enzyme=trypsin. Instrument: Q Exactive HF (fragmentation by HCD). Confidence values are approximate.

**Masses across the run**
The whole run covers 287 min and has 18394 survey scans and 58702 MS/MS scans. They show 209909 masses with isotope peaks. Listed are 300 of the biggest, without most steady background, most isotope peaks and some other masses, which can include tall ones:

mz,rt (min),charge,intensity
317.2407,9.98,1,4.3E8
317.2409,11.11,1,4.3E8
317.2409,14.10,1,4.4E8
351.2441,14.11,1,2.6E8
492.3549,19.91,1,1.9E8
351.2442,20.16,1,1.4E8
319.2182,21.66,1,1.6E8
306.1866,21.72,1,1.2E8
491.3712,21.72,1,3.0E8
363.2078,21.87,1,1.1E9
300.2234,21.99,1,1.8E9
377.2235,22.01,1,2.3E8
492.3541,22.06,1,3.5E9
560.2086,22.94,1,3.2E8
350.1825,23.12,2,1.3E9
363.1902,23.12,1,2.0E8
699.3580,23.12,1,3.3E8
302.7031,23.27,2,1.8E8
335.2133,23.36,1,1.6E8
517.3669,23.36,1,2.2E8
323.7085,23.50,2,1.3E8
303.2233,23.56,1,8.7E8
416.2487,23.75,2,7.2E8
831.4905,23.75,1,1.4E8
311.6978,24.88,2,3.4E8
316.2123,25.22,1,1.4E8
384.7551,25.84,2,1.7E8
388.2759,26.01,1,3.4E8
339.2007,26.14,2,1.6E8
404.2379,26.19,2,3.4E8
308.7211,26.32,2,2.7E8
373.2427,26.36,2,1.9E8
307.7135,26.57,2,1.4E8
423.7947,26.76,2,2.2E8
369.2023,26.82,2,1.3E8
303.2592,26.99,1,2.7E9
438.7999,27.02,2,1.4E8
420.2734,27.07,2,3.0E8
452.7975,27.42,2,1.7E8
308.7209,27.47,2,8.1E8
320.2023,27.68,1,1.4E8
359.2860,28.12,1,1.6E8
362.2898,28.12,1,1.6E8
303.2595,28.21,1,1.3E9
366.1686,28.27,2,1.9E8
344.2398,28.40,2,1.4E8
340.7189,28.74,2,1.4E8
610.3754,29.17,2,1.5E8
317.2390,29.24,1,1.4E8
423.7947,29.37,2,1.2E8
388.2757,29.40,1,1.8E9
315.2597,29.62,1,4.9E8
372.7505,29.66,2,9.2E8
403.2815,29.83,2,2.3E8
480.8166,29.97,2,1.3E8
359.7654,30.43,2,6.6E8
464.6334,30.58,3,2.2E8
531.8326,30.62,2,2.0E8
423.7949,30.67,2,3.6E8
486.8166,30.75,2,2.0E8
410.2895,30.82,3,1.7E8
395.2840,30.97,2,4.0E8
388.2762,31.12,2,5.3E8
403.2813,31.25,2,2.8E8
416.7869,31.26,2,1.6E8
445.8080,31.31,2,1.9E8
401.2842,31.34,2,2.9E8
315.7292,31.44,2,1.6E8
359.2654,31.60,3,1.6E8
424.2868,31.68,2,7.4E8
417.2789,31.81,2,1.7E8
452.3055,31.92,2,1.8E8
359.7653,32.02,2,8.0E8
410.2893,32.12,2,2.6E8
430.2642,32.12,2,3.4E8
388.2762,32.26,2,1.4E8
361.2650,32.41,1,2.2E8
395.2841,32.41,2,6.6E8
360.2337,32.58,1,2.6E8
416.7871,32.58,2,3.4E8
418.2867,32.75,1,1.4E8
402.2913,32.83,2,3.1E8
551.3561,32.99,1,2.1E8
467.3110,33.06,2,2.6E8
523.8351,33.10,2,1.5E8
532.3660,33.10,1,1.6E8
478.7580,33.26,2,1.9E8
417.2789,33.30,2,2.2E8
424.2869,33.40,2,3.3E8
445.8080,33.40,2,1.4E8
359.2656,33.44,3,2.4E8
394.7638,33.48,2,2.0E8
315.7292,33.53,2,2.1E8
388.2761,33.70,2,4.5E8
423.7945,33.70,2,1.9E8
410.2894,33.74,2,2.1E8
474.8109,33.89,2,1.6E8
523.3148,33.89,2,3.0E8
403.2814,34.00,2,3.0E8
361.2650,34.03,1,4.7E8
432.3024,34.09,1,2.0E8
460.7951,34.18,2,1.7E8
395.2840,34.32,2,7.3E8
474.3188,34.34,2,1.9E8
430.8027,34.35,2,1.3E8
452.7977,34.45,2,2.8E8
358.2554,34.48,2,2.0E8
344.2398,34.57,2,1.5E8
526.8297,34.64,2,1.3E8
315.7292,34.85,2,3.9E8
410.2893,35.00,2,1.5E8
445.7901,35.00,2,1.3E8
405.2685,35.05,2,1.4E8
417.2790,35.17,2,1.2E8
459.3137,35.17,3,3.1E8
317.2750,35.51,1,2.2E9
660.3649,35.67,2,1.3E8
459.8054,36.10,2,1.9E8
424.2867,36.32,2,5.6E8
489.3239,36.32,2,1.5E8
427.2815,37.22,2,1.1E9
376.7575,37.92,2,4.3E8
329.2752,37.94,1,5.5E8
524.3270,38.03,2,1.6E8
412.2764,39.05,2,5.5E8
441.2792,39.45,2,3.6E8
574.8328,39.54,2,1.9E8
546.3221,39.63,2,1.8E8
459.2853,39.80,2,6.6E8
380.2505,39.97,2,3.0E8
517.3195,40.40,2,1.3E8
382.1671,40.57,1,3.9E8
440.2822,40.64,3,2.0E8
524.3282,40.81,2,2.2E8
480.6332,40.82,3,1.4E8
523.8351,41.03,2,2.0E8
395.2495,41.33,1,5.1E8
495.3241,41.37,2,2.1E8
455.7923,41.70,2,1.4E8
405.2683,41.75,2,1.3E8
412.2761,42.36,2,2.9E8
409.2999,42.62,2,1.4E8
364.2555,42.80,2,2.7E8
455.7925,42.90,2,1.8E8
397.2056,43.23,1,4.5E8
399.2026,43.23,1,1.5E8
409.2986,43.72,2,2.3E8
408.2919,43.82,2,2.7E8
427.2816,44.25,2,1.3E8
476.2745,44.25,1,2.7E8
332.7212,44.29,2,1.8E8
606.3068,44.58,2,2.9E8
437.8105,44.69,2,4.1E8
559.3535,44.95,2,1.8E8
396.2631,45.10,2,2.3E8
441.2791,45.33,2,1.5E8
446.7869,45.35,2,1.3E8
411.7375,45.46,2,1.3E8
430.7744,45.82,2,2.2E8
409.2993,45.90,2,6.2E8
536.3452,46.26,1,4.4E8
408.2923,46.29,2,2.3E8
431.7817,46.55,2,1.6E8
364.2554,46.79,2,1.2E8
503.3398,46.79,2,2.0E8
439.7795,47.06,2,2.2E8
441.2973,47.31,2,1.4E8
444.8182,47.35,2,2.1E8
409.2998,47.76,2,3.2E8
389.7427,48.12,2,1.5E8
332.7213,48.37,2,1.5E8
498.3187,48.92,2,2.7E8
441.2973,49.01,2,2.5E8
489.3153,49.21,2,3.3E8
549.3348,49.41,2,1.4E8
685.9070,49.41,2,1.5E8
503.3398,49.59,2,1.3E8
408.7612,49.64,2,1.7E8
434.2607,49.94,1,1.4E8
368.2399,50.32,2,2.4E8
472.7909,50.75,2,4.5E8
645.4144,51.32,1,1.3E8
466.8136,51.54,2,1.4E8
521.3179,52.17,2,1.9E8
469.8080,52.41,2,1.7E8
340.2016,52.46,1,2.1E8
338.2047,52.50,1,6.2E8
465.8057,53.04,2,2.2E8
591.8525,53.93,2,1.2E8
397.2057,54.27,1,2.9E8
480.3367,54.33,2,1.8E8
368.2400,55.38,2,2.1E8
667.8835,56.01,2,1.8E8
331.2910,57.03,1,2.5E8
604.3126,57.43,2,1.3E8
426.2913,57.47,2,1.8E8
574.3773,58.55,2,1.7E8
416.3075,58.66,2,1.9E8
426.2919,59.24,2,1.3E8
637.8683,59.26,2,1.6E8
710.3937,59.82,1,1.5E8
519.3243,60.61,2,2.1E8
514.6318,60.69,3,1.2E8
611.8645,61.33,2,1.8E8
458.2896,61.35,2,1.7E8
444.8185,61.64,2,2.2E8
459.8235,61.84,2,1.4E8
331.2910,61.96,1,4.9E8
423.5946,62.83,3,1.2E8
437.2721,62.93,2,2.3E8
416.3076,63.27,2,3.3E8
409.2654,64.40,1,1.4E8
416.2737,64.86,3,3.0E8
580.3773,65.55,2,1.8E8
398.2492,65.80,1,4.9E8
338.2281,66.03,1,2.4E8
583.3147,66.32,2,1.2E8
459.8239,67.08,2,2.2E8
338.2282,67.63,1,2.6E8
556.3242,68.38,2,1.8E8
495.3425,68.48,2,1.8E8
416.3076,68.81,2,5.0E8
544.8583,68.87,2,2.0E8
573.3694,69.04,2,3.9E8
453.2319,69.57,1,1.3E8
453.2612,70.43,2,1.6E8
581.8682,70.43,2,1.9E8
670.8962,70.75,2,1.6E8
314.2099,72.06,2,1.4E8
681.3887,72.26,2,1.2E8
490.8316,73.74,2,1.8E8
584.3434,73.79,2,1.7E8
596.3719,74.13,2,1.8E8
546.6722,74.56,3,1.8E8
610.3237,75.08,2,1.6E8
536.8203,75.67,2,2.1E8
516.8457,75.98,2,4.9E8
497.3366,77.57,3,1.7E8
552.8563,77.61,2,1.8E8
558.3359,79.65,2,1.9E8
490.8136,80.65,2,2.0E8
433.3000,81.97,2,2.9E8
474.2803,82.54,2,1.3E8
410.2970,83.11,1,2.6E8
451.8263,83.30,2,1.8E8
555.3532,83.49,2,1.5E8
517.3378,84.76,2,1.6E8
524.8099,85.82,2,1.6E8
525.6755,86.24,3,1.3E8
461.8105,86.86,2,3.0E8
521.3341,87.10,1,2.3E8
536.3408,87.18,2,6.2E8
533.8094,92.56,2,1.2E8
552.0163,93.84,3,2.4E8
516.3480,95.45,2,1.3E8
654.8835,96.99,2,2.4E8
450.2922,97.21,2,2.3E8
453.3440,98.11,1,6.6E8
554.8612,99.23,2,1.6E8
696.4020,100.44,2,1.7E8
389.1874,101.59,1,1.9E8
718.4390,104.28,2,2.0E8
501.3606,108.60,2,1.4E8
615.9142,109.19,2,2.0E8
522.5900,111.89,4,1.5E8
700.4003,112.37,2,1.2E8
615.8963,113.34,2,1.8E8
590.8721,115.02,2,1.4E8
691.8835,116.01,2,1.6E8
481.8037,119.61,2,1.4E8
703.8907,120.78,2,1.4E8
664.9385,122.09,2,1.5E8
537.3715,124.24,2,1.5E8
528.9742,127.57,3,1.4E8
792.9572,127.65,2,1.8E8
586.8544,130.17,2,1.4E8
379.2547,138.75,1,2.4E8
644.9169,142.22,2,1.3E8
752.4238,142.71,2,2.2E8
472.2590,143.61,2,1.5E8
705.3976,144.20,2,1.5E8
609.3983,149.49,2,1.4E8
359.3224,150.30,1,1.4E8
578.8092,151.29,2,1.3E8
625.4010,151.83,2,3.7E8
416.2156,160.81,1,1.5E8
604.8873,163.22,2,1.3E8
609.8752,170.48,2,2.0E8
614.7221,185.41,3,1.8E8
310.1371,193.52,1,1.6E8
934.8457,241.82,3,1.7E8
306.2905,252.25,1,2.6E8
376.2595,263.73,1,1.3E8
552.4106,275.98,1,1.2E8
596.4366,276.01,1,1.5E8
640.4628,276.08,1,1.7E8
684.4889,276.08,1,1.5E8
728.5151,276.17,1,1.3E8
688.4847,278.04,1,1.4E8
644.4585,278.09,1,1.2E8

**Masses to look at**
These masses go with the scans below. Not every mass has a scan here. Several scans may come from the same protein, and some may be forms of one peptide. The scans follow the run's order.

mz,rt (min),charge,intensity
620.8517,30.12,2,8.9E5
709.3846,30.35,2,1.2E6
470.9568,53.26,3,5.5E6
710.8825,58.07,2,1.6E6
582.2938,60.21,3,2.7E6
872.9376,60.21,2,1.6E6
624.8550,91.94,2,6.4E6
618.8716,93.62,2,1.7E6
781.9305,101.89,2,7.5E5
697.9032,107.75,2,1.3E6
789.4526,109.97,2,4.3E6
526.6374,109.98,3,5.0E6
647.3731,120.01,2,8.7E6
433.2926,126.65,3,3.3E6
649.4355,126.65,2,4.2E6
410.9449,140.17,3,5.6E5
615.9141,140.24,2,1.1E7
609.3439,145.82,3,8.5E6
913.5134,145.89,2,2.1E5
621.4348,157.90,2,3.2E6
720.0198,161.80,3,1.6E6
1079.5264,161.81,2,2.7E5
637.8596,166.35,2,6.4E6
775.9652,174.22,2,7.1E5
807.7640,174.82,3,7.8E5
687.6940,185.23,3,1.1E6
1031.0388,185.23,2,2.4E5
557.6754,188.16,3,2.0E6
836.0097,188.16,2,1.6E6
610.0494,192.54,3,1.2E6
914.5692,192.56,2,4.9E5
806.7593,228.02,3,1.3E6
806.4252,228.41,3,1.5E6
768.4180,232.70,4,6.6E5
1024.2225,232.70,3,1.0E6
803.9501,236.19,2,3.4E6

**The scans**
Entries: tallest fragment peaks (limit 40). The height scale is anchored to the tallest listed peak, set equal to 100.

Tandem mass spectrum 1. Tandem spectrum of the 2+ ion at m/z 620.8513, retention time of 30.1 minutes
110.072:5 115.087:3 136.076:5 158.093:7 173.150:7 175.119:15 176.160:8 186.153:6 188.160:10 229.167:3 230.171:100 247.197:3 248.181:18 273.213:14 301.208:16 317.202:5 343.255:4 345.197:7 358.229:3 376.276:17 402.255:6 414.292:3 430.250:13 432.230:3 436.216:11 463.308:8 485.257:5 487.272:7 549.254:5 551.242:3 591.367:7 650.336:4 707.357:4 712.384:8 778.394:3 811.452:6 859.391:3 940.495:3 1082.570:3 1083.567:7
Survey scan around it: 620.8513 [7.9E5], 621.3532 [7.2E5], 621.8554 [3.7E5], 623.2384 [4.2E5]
Call: (tmt)-AEGYGASK(tmt) (99%)
Annotated peaks:
376.276 → y(1)
463.308 → y(2)
591.367 → y(4)
811.452 → y(6)
940.495 → y(7)
301.208 → b(1)
430.250 → b(2)
487.272 → b(3)
650.336 → b(4)
707.357 → b(5)
778.394 → b(6)
273.213 → a(1)
402.255 → a(2)
136.076 → Imm-Y
230.171 → whole tag

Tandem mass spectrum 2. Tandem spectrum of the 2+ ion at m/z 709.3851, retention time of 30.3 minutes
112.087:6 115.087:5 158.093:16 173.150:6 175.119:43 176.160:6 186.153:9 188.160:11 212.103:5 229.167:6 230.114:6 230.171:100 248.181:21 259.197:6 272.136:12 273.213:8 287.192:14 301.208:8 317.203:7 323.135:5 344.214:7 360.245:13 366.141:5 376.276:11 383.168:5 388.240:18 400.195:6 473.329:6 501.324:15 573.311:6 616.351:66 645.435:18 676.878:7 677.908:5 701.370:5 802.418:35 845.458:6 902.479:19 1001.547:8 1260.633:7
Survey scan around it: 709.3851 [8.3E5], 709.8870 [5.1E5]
Call: (tmt)-GTLDTQGVQNR (99%)
Annotated peaks:
175.119 → y(1)
573.311 → y(5)
701.370 → y(6)
802.418 → y(7)
287.192 → b(1)
388.240 → b(2)
501.324 → b(3)
616.351 → b(4)
845.458 → b(6)
902.479 → b(7)
1001.547 → b(8)
158.093 → y(1)-NH3
272.136 → y(2)-NH3
400.195 → y(3)-NH3
259.197 → a(1)
360.245 → a(2)
473.329 → a(3)
212.103 → int(TQ-H2O)
230.114 → int(TQ)
112.087 → Imm-R-NH3
230.171 → whole tag

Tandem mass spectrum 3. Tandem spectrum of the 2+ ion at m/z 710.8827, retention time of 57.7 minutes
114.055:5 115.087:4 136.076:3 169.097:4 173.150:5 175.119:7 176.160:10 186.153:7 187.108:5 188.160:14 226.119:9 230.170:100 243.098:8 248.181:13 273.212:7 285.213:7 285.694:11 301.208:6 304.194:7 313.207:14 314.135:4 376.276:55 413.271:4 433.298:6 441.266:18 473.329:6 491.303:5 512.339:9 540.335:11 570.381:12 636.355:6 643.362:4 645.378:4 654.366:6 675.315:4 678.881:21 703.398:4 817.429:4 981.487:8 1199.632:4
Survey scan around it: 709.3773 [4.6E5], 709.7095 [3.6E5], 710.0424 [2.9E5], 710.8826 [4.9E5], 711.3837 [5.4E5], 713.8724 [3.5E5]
Call: (tmt)-M(ox)QVYYDK(tmt) (99%)
Annotated peaks:
376.276 → y(1)
491.303 → y(2)
654.366 → y(3)
817.429 → y(4)
636.355 → y(3)-H2O
441.266 → b(2)-CH4SO
540.335 → b(3)-CH4SO
703.398 → b(4)-CH4SO
981.487 → b(6)-CH4SO
678.881 → precursor-CH4SO 2+
136.076 → Imm-Y
230.170 → whole tag

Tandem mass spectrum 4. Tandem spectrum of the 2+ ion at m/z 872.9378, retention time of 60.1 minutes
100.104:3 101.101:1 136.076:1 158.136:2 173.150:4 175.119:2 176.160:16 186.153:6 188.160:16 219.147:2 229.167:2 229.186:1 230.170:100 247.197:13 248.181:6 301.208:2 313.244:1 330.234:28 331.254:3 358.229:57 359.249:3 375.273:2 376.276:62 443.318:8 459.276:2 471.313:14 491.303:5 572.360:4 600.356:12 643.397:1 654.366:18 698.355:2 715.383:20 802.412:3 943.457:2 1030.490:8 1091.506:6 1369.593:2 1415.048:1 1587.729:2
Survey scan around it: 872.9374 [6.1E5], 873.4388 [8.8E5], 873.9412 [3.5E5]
Call: (tmt)-QIEDSSSDYDK(tmt) (99%)
Annotated peaks:
376.276 → y(1)
491.303 → y(2)
654.366 → y(3)
943.457 → y(6)
1030.490 → y(7)
358.229 → b(1)
471.313 → b(2)
600.356 → b(3)
715.383 → b(4)
802.412 → b(5)
1091.506 → b(8)
1369.593 → b(10)
359.249 → y(1)-NH3
698.355 → b(4)-NH3
330.234 → a(1)
443.318 → a(2)
572.360 → a(3)
136.076 → Imm-Y
230.170 → whole tag

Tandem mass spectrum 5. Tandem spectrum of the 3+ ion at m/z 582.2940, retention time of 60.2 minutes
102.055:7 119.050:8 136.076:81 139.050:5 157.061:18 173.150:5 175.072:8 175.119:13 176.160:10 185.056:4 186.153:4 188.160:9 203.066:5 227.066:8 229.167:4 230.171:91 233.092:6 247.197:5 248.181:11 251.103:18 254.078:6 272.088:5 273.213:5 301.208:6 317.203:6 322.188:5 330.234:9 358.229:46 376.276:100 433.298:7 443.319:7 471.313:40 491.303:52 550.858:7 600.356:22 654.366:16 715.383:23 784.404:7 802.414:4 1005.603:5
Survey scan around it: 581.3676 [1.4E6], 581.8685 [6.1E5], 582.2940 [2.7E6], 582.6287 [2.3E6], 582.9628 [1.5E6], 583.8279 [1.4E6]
Same neutral mass as scan 4, in a different charge state and at about the same time. Recurring here: scan 4's b(1), b(2), b(3), b(4), b(5), y(1), y(2) and y(3).
Call: (tmt)-QIEDSSSDYDK(tmt) (99%)
Annotated peaks:
376.276 → y(1)
491.303 → y(2)
654.366 → y(3)
358.229 → b(1)
471.313 → b(2)
600.356 → b(3)
715.383 → b(4)
802.414 → b(5)
784.404 → b(5)-H2O
330.234 → a(1)
443.319 → a(2)
157.061 → int(SS-H2O)
175.072 → int(SS)
185.056 → int(DS-H2O)
203.066 → int(DS)
102.055 → Imm-E
136.076 → Imm-Y
230.171 → whole tag

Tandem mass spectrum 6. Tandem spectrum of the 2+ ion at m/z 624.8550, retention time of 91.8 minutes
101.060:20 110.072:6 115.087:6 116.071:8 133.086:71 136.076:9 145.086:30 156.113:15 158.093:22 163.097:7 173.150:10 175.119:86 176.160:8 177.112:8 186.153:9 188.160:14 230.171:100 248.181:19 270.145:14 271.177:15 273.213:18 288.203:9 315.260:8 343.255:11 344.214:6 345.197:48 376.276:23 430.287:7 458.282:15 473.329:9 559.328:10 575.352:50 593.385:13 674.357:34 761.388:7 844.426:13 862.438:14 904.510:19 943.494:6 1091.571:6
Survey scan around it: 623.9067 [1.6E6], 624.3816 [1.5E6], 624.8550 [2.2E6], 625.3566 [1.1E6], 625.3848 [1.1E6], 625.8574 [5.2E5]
Call: (tmt)-DLTDSTVLR (99%)
Annotated peaks:
175.119 → y(1)
288.203 → y(2)
575.352 → y(5)
904.510 → y(8)
345.197 → b(1)
458.282 → b(2)
559.328 → b(3)
674.357 → b(4)
761.388 → b(5)
862.438 → b(6)
158.093 → y(1)-NH3
271.177 → y(2)-NH3
844.426 → b(6)-H2O
943.494 → b(7)-H2O
430.287 → a(2)
230.171 → whole tag

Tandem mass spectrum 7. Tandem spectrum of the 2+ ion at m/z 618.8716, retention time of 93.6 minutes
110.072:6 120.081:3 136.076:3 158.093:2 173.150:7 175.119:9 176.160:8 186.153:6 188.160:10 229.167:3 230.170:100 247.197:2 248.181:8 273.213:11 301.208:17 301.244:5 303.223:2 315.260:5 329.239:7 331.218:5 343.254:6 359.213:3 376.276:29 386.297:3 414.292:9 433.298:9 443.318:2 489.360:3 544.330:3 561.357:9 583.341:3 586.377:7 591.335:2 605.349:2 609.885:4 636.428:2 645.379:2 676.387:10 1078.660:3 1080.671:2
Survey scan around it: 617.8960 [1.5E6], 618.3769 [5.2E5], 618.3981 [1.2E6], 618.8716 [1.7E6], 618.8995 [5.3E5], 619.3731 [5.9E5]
Call: (tmt)-ALFDQGK(tmt) (90%)
Annotated peaks:
376.276 → y(1)
433.298 → y(2)
301.208 → b(1)
414.292 → b(2)
561.357 → b(3)
676.387 → b(4)
544.330 → y(3)-NH3
273.213 → a(1)
386.297 → a(2)
120.081 → Imm-F
230.170 → whole tag

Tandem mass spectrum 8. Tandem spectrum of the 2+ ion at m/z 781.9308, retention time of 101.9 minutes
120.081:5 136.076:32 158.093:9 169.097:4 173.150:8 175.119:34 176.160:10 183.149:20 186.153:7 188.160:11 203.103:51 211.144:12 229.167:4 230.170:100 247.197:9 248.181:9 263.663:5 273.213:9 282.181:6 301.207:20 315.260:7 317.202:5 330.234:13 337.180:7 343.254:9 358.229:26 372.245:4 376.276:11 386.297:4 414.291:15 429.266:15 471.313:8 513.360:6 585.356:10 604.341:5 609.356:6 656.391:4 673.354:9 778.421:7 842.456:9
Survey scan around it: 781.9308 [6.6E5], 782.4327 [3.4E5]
Call: (tmt)-QLNAEGFSNVVR (99%)
Annotated peaks:
175.119 → y(1)
778.421 → y(7)
358.229 → b(1)
471.313 → b(2)
585.356 → b(3)
656.391 → b(4)
842.456 → b(6)
158.093 → y(1)-NH3
330.234 → a(1)
120.081 → Imm-F
230.170 → whole tag

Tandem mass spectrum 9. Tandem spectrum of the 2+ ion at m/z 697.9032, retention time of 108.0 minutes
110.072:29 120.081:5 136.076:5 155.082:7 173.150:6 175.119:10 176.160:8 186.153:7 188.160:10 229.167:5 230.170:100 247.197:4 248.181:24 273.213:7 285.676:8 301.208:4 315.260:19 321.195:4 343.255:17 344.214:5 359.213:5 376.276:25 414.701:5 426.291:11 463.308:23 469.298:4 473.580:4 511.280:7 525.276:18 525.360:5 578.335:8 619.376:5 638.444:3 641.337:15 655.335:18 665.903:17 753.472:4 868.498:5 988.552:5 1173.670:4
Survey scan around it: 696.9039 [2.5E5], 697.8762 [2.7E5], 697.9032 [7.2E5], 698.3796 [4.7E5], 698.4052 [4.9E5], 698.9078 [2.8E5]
Call: (tmt)-IM(ox)VIDDSK(tmt) (60%)
Annotated peaks:
376.276 → y(1)
463.308 → y(2)
578.335 → y(3)
343.255 → b(1)
988.552 → y(7)-CH4SO
426.291 → b(2)-CH4SO
525.360 → b(3)-CH4SO
638.444 → b(4)-CH4SO
753.472 → b(5)-CH4SO
868.498 → b(6)-CH4SO
315.260 → a(1)
665.903 → precursor-CH4SO 2+
230.170 → whole tag

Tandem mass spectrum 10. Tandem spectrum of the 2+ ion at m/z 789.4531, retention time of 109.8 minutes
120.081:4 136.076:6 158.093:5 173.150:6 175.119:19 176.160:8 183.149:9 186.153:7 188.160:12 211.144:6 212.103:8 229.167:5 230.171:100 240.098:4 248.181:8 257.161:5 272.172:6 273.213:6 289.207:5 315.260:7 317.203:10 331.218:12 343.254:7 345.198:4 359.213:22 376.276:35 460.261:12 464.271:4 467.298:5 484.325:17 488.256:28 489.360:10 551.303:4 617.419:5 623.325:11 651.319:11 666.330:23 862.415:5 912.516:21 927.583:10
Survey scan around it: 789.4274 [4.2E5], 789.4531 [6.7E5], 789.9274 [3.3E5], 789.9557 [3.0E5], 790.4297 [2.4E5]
Call: (tmt)-EEYPNVQIK(tmt) (99%)
Annotated peaks:
376.276 → y(1)
489.360 → y(2)
617.419 → y(3)
927.583 → y(6)
359.213 → b(1)
488.256 → b(2)
651.319 → b(3)
862.415 → b(5)
331.218 → a(1)
460.261 → a(2)
623.325 → a(3)
136.076 → Imm-Y
230.171 → whole tag

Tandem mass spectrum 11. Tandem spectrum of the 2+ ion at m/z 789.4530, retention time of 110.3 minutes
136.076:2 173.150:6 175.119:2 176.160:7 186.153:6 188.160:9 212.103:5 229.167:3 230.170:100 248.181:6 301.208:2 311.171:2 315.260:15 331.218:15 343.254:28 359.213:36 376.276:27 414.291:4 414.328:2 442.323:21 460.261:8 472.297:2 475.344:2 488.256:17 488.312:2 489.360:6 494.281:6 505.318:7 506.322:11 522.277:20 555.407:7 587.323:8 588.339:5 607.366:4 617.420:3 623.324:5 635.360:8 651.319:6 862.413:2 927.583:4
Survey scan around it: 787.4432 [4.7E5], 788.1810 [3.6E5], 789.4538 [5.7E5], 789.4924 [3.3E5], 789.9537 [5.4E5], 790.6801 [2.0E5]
The same precursor as scan 10. The peaks in common include that scan's b(1), b(2), b(3), b(5), y(1), y(2), y(3) and y(6).
Call: (tmt)-EEYPNVQIK(tmt) (99%)
Annotated peaks:
376.276 → y(1)
489.360 → y(2)
617.420 → y(3)
927.583 → y(6)
359.213 → b(1)
488.256 → b(2)
651.319 → b(3)
862.413 → b(5)
331.218 → a(1)
460.261 → a(2)
623.324 → a(3)
311.171 → int(PNV)
136.076 → Imm-Y
230.170 → whole tag

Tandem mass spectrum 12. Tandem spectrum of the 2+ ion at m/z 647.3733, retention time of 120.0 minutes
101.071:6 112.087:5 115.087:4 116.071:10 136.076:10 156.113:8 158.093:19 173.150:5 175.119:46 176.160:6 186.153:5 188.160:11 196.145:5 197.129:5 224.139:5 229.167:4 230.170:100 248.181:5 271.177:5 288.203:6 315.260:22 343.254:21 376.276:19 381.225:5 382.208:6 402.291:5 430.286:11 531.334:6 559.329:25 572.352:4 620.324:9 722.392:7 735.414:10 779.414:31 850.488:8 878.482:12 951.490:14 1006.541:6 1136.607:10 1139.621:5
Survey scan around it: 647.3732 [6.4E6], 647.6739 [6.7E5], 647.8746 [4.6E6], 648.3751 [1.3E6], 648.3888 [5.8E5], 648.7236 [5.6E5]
Call: (tmt)-LSEYGVQLR (99%)
Annotated peaks:
175.119 → y(1)
288.203 → y(2)
572.352 → y(5)
735.414 → y(6)
951.490 → y(8)
343.254 → b(1)
430.286 → b(2)
559.329 → b(3)
722.392 → b(4)
779.414 → b(5)
878.482 → b(6)
1006.541 → b(7)
158.093 → y(1)-NH3
271.177 → y(2)-NH3
315.260 → a(1)
402.291 → a(2)
531.334 → a(3)
850.488 → a(6)
101.071 → Imm-Q
112.087 → Imm-R-NH3
136.076 → Imm-Y
230.170 → whole tag

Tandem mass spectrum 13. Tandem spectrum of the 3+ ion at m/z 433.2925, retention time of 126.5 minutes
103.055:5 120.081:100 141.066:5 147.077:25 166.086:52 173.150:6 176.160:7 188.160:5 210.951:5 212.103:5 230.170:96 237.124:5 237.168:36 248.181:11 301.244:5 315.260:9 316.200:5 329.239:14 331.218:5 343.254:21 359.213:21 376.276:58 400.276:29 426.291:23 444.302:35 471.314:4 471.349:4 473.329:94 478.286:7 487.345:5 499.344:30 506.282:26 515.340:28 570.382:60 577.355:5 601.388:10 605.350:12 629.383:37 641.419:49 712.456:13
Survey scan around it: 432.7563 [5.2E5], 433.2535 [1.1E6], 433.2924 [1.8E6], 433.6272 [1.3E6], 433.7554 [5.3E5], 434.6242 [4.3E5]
Call: (tmt)-VAVAAALPK(tmt) (99%)
Annotated peaks:
376.276 → y(1)
473.329 → y(2)
237.168 → y(2) 2+
329.239 → b(1)
400.276 → b(2)
499.344 → b(3)
570.382 → b(4)
641.419 → b(5)
712.456 → b(6)
301.244 → a(1)
471.349 → a(3)
230.170 → whole tag

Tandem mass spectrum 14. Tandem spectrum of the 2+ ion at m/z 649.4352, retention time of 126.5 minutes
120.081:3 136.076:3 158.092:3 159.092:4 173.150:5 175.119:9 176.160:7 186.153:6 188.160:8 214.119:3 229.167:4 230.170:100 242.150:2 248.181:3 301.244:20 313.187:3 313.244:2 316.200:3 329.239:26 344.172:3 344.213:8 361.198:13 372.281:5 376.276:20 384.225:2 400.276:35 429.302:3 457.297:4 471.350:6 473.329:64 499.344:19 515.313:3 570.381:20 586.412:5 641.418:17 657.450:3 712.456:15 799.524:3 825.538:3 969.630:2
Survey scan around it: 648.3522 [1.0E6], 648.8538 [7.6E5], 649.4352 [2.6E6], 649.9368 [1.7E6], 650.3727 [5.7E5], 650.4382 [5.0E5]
Same neutral mass as scan 13, at another charge and at about the same time. Shared peaks include scan 13's b(1), b(2), b(3), b(4), b(5), b(6), y(1) and y(2).
Call: (tmt)-VAVAAALPK(tmt) (99%)
Annotated peaks:
376.276 → y(1)
473.329 → y(2)
586.412 → y(3)
657.450 → y(4)
799.524 → y(6)
969.630 → y(8)
329.239 → b(1)
400.276 → b(2)
499.344 → b(3)
570.381 → b(4)
641.418 → b(5)
712.456 → b(6)
825.538 → b(7)
301.244 → a(1)
372.281 → a(2)
471.350 → a(3)
214.119 → int(AAA)
242.150 → int(AVA)
313.187 → int(AVAA)
230.170 → whole tag

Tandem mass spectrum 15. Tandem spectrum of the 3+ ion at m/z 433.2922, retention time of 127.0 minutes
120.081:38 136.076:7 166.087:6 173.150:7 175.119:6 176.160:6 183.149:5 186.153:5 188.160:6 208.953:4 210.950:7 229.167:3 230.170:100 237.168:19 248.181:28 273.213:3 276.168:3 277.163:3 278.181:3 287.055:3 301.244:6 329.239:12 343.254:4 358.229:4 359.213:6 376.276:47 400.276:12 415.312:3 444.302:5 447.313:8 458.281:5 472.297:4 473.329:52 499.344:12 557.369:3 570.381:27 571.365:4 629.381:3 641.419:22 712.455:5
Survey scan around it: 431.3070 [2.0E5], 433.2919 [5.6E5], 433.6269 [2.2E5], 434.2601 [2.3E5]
The same precursor as scan 13. The peaks in common include that scan's b(2), b(3), b(4), b(5), b(6), y(1), y(2) and y(2) 2+.
Call: (tmt)-VAVAAALPK(tmt) (99%)
Annotated peaks:
376.276 → y(1)
473.329 → y(2)
237.168 → y(2) 2+
329.239 → b(1)
400.276 → b(2)
499.344 → b(3)
570.381 → b(4)
641.419 → b(5)
712.455 → b(6)
301.244 → a(1)
230.170 → whole tag

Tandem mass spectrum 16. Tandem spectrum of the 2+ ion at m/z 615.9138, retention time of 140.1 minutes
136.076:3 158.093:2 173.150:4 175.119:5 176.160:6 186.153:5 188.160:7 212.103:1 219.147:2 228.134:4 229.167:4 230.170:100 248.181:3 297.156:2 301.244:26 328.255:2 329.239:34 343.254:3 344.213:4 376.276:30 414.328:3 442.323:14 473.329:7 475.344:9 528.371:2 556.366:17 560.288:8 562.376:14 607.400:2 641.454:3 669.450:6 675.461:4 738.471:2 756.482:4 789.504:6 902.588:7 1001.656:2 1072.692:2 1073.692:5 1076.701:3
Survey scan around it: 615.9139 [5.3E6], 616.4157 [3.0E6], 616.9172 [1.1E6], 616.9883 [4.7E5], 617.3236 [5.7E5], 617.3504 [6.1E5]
Call: (tmt)-VINLSVK(tmt) (90%)
Annotated peaks:
376.276 → y(1)
475.344 → y(2)
562.376 → y(3)
675.461 → y(4)
789.504 → y(5)
902.588 → y(6)
329.239 → b(1)
442.323 → b(2)
556.366 → b(3)
669.450 → b(4)
756.482 → b(5)
738.471 → b(5)-H2O
301.244 → a(1)
414.328 → a(2)
528.371 → a(3)
641.454 → a(4)
607.400 → precursor-NH3 2+
228.134 → int(IN)
230.170 → whole tag

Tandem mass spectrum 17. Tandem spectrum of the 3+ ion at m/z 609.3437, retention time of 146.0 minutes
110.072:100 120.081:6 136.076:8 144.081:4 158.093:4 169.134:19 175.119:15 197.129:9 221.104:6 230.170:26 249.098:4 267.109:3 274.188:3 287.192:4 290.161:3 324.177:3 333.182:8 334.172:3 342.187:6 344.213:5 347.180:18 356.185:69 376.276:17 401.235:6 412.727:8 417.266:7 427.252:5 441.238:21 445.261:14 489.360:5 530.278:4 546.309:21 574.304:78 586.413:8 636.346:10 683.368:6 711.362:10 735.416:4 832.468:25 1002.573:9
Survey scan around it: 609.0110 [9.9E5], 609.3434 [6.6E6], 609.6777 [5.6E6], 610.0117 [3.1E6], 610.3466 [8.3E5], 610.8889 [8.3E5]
Call: (tmt)-GGTEHLGLPVFNTVR (99%)
Annotated peaks:
175.119 → y(1)
274.188 → y(2)
636.346 → y(5)
735.416 → y(6)
832.468 → y(7)
1002.573 → y(9)
287.192 → b(1)
344.213 → b(2)
445.261 → b(3)
574.304 → b(4)
711.362 → b(5)
356.185 → b(5) 2+
412.727 → b(6) 2+
441.238 → b(7) 2+
546.309 → b(9) 2+
158.093 → y(1)-NH3
427.252 → b(3)-H2O
347.180 → b(5)-H2O 2+
417.266 → a(3)
683.368 → a(5)
169.134 → int(PV-CO)
197.129 → int(PV)
249.098 → int(EH-H2O)
267.109 → int(EH)
110.072 → Imm-H
120.081 → Imm-F
230.170 → whole tag

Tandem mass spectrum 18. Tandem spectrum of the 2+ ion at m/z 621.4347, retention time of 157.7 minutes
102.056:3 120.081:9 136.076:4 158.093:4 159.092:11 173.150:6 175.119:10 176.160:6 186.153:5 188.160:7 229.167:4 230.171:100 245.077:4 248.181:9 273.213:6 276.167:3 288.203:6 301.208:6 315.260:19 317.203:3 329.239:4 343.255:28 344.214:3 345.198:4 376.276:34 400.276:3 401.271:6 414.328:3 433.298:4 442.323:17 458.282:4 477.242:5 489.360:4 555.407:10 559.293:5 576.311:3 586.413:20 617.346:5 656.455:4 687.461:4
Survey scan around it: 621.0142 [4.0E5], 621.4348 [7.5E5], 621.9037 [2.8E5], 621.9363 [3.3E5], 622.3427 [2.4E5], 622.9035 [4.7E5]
Call: (tmt)-IVLTPIK(tmt) (99%)
Annotated peaks:
376.276 → y(1)
489.360 → y(2)
586.413 → y(3)
687.461 → y(4)
343.255 → b(1)
442.323 → b(2)
555.407 → b(3)
656.455 → b(4)
315.260 → a(1)
414.328 → a(2)
230.171 → whole tag

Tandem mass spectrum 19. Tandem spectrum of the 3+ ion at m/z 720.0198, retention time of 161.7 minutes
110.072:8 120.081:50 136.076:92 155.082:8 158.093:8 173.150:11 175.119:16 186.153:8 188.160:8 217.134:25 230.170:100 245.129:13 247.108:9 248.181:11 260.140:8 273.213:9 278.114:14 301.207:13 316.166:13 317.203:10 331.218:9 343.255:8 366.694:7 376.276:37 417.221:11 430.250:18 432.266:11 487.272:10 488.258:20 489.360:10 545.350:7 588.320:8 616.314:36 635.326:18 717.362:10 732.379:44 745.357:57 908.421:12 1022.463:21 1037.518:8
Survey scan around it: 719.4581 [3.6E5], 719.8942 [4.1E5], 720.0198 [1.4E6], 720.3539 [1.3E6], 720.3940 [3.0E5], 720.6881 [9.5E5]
Call: (tmt)-AEGEEYNVGTFPFAANGR (99%)
Annotated peaks:
175.119 → y(1)
417.221 → y(4)
488.258 → y(5)
635.326 → y(6)
732.379 → y(7)
366.694 → y(7) 2+
1037.518 → y(10)
301.207 → b(1)
430.250 → b(2)
487.272 → b(3)
616.314 → b(4)
745.357 → b(5)
908.421 → b(6)
1022.463 → b(7)
158.093 → y(1)-NH3
273.213 → a(1)
588.320 → a(4)
717.362 → a(5)
217.134 → int(FP-CO)
245.129 → int(FP)
278.114 → int(YN)
316.166 → int(PFA)
120.081 → Imm-F
136.076 → Imm-Y
230.170 → whole tag

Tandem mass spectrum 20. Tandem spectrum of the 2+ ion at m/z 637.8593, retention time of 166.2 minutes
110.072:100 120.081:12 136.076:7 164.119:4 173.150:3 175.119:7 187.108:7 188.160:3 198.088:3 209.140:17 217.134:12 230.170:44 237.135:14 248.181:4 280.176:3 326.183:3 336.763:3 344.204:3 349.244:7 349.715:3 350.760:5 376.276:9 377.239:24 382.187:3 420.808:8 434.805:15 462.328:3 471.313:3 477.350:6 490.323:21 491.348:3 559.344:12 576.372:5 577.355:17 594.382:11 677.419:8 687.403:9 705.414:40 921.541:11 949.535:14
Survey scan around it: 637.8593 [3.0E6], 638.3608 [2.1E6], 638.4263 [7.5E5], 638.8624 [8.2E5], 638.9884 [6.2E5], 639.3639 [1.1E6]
Call: (tmt)-FLSQPFHVA (98%)
Annotated peaks:
326.183 → y(3)
377.239 → b(1)
490.323 → b(2)
577.355 → b(3)
705.414 → b(4)
949.535 → b(6)
559.344 → b(3)-H2O
687.403 → b(4)-H2O
349.244 → a(1)
462.328 → a(2)
677.419 → a(4)
921.541 → a(6)
209.140 → int(HV-CO)
237.135 → int(HV)
382.187 → int(PFH)
110.072 → Imm-H
120.081 → Imm-F
230.170 → whole tag

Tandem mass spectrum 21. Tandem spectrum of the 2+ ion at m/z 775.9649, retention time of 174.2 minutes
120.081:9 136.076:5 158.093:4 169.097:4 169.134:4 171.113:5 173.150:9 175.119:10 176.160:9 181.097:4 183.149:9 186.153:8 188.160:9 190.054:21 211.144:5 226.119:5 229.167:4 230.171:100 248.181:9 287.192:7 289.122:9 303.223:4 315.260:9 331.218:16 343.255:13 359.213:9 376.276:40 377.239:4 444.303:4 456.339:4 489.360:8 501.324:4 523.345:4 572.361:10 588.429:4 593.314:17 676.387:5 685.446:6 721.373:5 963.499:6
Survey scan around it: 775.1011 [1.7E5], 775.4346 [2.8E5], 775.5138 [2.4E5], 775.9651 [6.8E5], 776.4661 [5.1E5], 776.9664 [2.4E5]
Call: (tmt)-TFDQLEVLK(tmt) (99%)
Annotated peaks:
376.276 → y(1)
489.360 → y(2)
588.429 → y(3)
331.218 → b(1)
593.314 → b(3)
721.373 → b(4)
963.499 → b(6)
303.223 → a(1)
120.081 → Imm-F
230.171 → whole tag

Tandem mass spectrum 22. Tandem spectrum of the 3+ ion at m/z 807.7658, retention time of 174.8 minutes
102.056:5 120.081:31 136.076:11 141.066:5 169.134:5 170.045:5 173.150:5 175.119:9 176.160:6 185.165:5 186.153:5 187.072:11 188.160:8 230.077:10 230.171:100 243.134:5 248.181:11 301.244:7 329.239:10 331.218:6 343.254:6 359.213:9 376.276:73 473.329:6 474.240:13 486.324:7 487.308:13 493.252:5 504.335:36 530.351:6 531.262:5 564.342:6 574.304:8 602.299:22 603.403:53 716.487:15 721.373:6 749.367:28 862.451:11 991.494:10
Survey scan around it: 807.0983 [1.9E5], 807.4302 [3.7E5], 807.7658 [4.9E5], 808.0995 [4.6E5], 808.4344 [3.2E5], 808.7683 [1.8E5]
Call: (tmt)-EDGAFIEAGENDNLIVQK(tmt) picked at isotope +1 (99%)
Annotated peaks:
376.276 → y(1)
504.335 → y(2)
603.403 → y(3)
716.487 → y(4)
359.213 → b(1)
474.240 → b(2)
531.262 → b(3)
602.299 → b(4)
749.367 → b(5)
862.451 → b(6)
991.494 → b(7)
486.324 → y(2)-H2O
487.308 → y(2)-NH3
331.218 → a(1)
574.304 → a(4)
721.373 → a(5)
187.072 → int(GE)
230.077 → int(ND)
243.134 → int(IE)
102.056 → Imm-E
120.081 → Imm-F
230.171 → whole tag

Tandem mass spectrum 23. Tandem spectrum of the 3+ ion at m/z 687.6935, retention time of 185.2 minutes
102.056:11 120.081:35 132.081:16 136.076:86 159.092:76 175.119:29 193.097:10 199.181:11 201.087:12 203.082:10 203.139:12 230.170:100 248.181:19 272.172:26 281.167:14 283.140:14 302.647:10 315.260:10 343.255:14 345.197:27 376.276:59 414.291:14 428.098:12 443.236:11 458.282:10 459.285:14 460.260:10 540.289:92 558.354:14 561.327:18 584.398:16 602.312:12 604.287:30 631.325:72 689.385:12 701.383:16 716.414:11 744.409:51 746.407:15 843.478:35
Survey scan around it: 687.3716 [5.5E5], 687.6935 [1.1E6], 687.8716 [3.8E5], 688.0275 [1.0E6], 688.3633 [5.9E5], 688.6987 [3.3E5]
Call: (tmt)-TEGNLVILDSWPGQM(ox)R (90%)
Annotated peaks:
175.119 → y(1)
604.287 → y(5)
302.647 → y(5) 2+
460.260 → b(2)
631.325 → b(4)
744.409 → b(5)
843.478 → b(6)
443.236 → y(4)-CH4SO
540.289 → y(5)-CH4SO
716.414 → a(5)
283.140 → int(PGQ)
102.056 → Imm-E
159.092 → Imm-W
230.170 → whole tag

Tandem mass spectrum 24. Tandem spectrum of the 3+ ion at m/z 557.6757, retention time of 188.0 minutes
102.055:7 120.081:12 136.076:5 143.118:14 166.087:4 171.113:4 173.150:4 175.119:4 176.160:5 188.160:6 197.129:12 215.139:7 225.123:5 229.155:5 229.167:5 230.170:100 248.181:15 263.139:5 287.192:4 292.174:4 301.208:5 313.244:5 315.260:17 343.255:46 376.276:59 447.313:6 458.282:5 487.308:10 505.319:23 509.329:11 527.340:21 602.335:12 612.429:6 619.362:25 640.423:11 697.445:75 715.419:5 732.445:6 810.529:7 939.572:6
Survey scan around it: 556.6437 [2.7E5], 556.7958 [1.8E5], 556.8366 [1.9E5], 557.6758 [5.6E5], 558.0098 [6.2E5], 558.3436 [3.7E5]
Call: (tmt)-LP(ox)ALGIELNEK(tmt) (75%)
Annotated peaks:
376.276 → y(1)
505.319 → y(2)
619.362 → y(3)
732.445 → y(4)
343.255 → b(1)
527.340 → b(3)
640.423 → b(4)
697.445 → b(5)
810.529 → b(6)
939.572 → b(7)
487.308 → y(2)-H2O
602.335 → y(3)-NH3
715.419 → y(4)-NH3
509.329 → b(3)-H2O
315.260 → a(1)
612.429 → a(4)
143.118 → int(LG-CO)
171.113 → int(LG)
102.055 → Imm-E
230.170 → whole tag

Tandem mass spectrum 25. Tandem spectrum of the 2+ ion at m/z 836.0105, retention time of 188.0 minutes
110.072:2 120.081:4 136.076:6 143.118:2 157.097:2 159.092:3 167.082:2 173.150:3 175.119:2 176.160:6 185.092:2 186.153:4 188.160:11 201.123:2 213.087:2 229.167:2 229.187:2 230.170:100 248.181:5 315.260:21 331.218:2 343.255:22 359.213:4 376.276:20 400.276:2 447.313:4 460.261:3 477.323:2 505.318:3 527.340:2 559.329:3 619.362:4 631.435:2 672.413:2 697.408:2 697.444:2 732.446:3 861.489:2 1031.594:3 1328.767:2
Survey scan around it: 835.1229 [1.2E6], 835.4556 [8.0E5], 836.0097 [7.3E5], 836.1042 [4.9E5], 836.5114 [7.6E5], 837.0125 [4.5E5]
Call: (tmt)-LP(ox)ALGIELNEK(tmt) (75%)
Annotated peaks:
376.276 → y(1)
505.318 → y(2)
619.362 → y(3)
732.446 → y(4)
861.489 → y(5)
1031.594 → y(7)
1328.767 → y(10)
343.255 → b(1)
527.340 → b(3)
697.444 → b(5)
315.260 → a(1)
230.170 → whole tag

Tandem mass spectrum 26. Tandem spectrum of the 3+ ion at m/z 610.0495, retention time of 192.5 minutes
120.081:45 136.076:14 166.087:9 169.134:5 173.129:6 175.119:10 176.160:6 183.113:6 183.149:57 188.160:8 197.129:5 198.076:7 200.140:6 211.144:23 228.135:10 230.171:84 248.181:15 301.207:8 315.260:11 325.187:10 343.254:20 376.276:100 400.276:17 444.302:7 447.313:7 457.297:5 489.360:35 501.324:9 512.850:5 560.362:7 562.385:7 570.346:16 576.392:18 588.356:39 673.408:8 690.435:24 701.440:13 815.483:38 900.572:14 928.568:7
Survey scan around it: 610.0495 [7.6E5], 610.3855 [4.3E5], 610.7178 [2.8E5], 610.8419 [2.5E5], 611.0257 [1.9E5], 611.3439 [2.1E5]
Call: (tmt)-ITGSLNIPLNSLK(tmt) (99%)
Annotated peaks:
376.276 → y(1)
489.360 → y(2)
576.392 → y(3)
690.435 → y(4)
900.572 → y(6)
343.254 → b(1)
444.302 → b(2)
501.324 → b(3)
588.356 → b(4)
701.440 → b(5)
815.483 → b(6)
928.568 → b(7)
673.408 → y(4)-NH3
570.346 → b(4)-H2O
315.260 → a(1)
560.362 → a(4)
183.149 → int(IP-CO)
200.140 → int(LN-CO)
211.144 → int(IP)
228.135 → int(LN)
325.187 → int(NIP)
230.171 → whole tag

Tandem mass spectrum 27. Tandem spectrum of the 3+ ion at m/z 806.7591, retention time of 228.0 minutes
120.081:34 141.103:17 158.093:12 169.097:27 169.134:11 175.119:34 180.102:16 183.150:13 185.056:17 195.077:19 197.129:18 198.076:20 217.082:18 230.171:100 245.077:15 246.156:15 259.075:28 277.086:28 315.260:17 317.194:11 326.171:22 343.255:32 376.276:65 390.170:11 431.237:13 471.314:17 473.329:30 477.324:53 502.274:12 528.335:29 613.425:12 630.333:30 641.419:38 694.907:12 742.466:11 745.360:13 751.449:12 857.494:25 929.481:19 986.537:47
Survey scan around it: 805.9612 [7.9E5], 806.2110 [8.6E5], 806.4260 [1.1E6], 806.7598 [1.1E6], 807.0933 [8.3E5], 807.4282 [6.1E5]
Call: (tmt)-IQGITDEIMEIALEQANAAR picked at isotope +3 (75%); alternatively (tmt)-IQGITDEIMEIALEQ(deam)ANAAR picked at isotope +2 (15%)
A deamidated peptide is hard to tell from a heavier isotope of the unmodified one.
Annotated peaks under the best match:
175.119 → y(1)
246.156 → y(2)
317.194 → y(3)
431.237 → y(4)
502.274 → y(5)
630.333 → y(6)
343.255 → b(1)
471.314 → b(2)
528.335 → b(3)
641.419 → b(4)
742.466 → b(5)
857.494 → b(6)
986.537 → b(7)
158.093 → y(1)-NH3
315.260 → a(1)
613.425 → a(4)
230.171 → whole tag

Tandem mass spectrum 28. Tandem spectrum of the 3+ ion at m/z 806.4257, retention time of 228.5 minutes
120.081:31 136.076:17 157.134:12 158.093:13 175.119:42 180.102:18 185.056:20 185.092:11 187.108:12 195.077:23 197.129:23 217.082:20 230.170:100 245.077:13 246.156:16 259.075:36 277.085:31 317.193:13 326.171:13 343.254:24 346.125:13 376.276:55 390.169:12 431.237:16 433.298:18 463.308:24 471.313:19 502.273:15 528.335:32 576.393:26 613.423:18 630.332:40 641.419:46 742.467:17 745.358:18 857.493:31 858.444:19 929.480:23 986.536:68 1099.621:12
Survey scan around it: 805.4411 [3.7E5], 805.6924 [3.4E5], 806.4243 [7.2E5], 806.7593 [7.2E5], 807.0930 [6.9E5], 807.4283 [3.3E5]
Call: (tmt)-IQGITDEIMEIALEQANAAR picked at isotope +2 (65%); alternatively (tmt)-IQGITDEIMEIALEQ(deam)ANAAR picked at isotope +1 (25%)
A deamidated peptide is hard to tell from a heavier isotope of the unmodified one.
Annotated peaks under the best match:
175.119 → y(1)
246.156 → y(2)
317.193 → y(3)
431.237 → y(4)
502.273 → y(5)
630.332 → y(6)
343.254 → b(1)
471.313 → b(2)
528.335 → b(3)
641.419 → b(4)
742.467 → b(5)
857.493 → b(6)
986.536 → b(7)
1099.621 → b(8)
158.093 → y(1)-NH3
613.423 → a(4)
217.082 → int(TD)
245.077 → int(DE)
346.125 → int(TDE)
230.170 → whole tag

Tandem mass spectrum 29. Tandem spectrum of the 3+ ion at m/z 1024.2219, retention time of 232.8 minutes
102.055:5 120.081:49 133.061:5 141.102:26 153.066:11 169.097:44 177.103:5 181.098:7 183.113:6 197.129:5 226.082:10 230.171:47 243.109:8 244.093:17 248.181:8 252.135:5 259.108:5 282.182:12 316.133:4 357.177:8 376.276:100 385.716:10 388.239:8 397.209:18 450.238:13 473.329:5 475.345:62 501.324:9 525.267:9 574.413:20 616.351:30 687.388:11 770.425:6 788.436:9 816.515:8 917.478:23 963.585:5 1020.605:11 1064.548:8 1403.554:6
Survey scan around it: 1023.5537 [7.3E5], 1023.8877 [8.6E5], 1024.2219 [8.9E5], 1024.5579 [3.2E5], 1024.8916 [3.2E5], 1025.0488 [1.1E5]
Call: (tmt)-GTIDATEFSM(ox)PAIDQILGFNQVVK(tmt) picked at isotope +2 (98%)
Annotated peaks:
376.276 → y(1)
475.345 → y(2)
574.413 → y(3)
816.515 → y(5)
963.585 → y(6)
1020.605 → y(7)
388.239 → b(2)
501.324 → b(3)
616.351 → b(4)
687.388 → b(5)
788.436 → b(6)
917.478 → b(7)
1064.548 → b(8)
770.425 → b(6)-H2O
473.329 → a(3)
141.102 → int(PA-CO)
169.097 → int(PA)
243.109 → int(NQ)
244.093 → int(DQ)
282.182 → int(PAI)
316.133 → int(M(ox)PA)
357.177 → int(IDQ)
397.209 → int(PAID)
525.267 → int(PAIDQ)
102.055 → Imm-E
120.081 → Imm-F
230.171 → whole tag

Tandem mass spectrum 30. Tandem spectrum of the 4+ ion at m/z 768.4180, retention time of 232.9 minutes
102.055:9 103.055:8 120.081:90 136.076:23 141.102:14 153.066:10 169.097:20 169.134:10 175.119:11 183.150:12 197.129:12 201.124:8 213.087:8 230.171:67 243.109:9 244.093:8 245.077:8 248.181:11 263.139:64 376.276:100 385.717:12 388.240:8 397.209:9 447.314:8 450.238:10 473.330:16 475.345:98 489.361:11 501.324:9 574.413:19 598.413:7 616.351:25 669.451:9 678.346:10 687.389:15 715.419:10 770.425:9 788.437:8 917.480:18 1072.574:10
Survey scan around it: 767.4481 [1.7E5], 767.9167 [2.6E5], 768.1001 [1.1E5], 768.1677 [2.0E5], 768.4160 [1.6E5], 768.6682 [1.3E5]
Call: (tmt)-GTIDATEFSM(ox)PAIDQILGFNQVVK(tmt) picked at isotope +2 (85%)
Annotated peaks:
376.276 → y(1)
475.345 → y(2)
574.413 → y(3)
388.240 → b(2)
501.324 → b(3)
616.351 → b(4)
687.389 → b(5)
788.437 → b(6)
917.480 → b(7)
770.425 → b(6)-H2O
473.330 → a(3)
141.102 → int(PA-CO)
169.097 → int(PA)
243.109 → int(NQ)
244.093 → int(DQ)
397.209 → int(PAID)
102.055 → Imm-E
120.081 → Imm-F
230.171 → whole tag

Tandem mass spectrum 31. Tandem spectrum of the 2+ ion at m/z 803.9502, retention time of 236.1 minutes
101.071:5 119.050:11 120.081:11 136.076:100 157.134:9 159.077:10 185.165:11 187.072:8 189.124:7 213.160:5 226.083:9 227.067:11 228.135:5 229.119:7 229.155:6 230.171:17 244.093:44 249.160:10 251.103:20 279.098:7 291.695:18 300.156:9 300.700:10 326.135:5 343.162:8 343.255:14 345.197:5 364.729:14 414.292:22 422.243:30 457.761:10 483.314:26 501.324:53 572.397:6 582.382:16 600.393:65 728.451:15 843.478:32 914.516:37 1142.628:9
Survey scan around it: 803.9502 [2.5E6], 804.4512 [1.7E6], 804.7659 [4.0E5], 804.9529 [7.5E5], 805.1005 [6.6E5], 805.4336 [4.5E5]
Call: (tmt)-LGTVQDAIDYIVA (99%)
Annotated peaks:
189.124 → y(2)
343.255 → b(1)
501.324 → b(3)
600.393 → b(4)
728.451 → b(5)
843.478 → b(6)
914.516 → b(7)
1142.628 → b(9)
483.314 → b(3)-H2O
582.382 → b(4)-H2O
572.397 → a(4)
159.077 → int(GT)
185.165 → int(IV-CO)
187.072 → int(DA)
213.160 → int(IV)
228.135 → int(VQ)
229.119 → int(ID)
244.093 → int(QD)
251.103 → int(DY-CO)
279.098 → int(DY)
300.156 → int(DAI)
343.162 → int(VQD)
101.071 → Imm-Q
136.076 → Imm-Y
230.171 → whole tag

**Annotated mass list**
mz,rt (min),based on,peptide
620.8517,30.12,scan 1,(tmt)-AEGYGASK(tmt)
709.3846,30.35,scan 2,(tmt)-GTLDTQGVQNR
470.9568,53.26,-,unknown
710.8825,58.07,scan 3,(tmt)-M(ox)QVYYDK(tmt)
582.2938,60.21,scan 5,(tmt)-QIEDSSSDYDK(tmt)
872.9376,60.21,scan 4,(tmt)-QIEDSSSDYDK(tmt)
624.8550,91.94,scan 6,(tmt)-DLTDSTVLR
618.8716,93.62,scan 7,(tmt)-ALFDQGK(tmt)
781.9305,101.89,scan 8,(tmt)-QLNAEGFSNVVR
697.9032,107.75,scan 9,(tmt)-IM(ox)VIDDSK(tmt) (uncertain)
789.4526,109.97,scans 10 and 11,(tmt)-EEYPNVQIK(tmt)
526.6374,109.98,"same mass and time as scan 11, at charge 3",(tmt)-EEYPNVQIK(tmt)
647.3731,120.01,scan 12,(tmt)-LSEYGVQLR
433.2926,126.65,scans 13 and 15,(tmt)-VAVAAALPK(tmt)
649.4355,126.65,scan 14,(tmt)-VAVAAALPK(tmt)
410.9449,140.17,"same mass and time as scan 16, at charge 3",(tmt)-VINLSVK(tmt)
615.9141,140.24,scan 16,(tmt)-VINLSVK(tmt)
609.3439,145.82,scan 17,(tmt)-GGTEHLGLPVFNTVR
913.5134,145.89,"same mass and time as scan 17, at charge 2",(tmt)-GGTEHLGLPVFNTVR
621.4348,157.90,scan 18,(tmt)-IVLTPIK(tmt)
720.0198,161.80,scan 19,(tmt)-AEGEEYNVGTFPFAANGR
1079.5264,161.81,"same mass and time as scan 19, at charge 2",(tmt)-AEGEEYNVGTFPFAANGR
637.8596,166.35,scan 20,(tmt)-FLSQPFHVA
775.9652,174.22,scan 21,(tmt)-TFDQLEVLK(tmt)
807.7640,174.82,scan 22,(tmt)-EDGAFIEAGENDNLIVQK(tmt) picked at isotope +1
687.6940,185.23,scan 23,(tmt)-TEGNLVILDSWPGQM(ox)R
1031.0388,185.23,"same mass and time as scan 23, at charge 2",(tmt)-TEGNLVILDSWPGQM(ox)R
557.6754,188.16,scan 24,(tmt)-LP(ox)ALGIELNEK(tmt) (uncertain)
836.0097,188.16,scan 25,(tmt)-LP(ox)ALGIELNEK(tmt) (uncertain)
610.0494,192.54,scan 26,(tmt)-ITGSLNIPLNSLK(tmt)
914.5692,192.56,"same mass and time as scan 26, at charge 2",(tmt)-ITGSLNIPLNSLK(tmt)
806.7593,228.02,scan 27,(tmt)-IQGITDEIMEIALEQANAAR picked at isotope +3 (uncertain)
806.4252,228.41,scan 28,(tmt)-IQGITDEIMEIALEQANAAR picked at isotope +2 (uncertain)
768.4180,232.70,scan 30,(tmt)-GTIDATEFSM(ox)PAIDQILGFNQVVK(tmt) picked at isotope +2
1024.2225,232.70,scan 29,(tmt)-GTIDATEFSM(ox)PAIDQILGFNQVVK(tmt) picked at isotope +2
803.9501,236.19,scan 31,(tmt)-LGTVQDAIDYIVA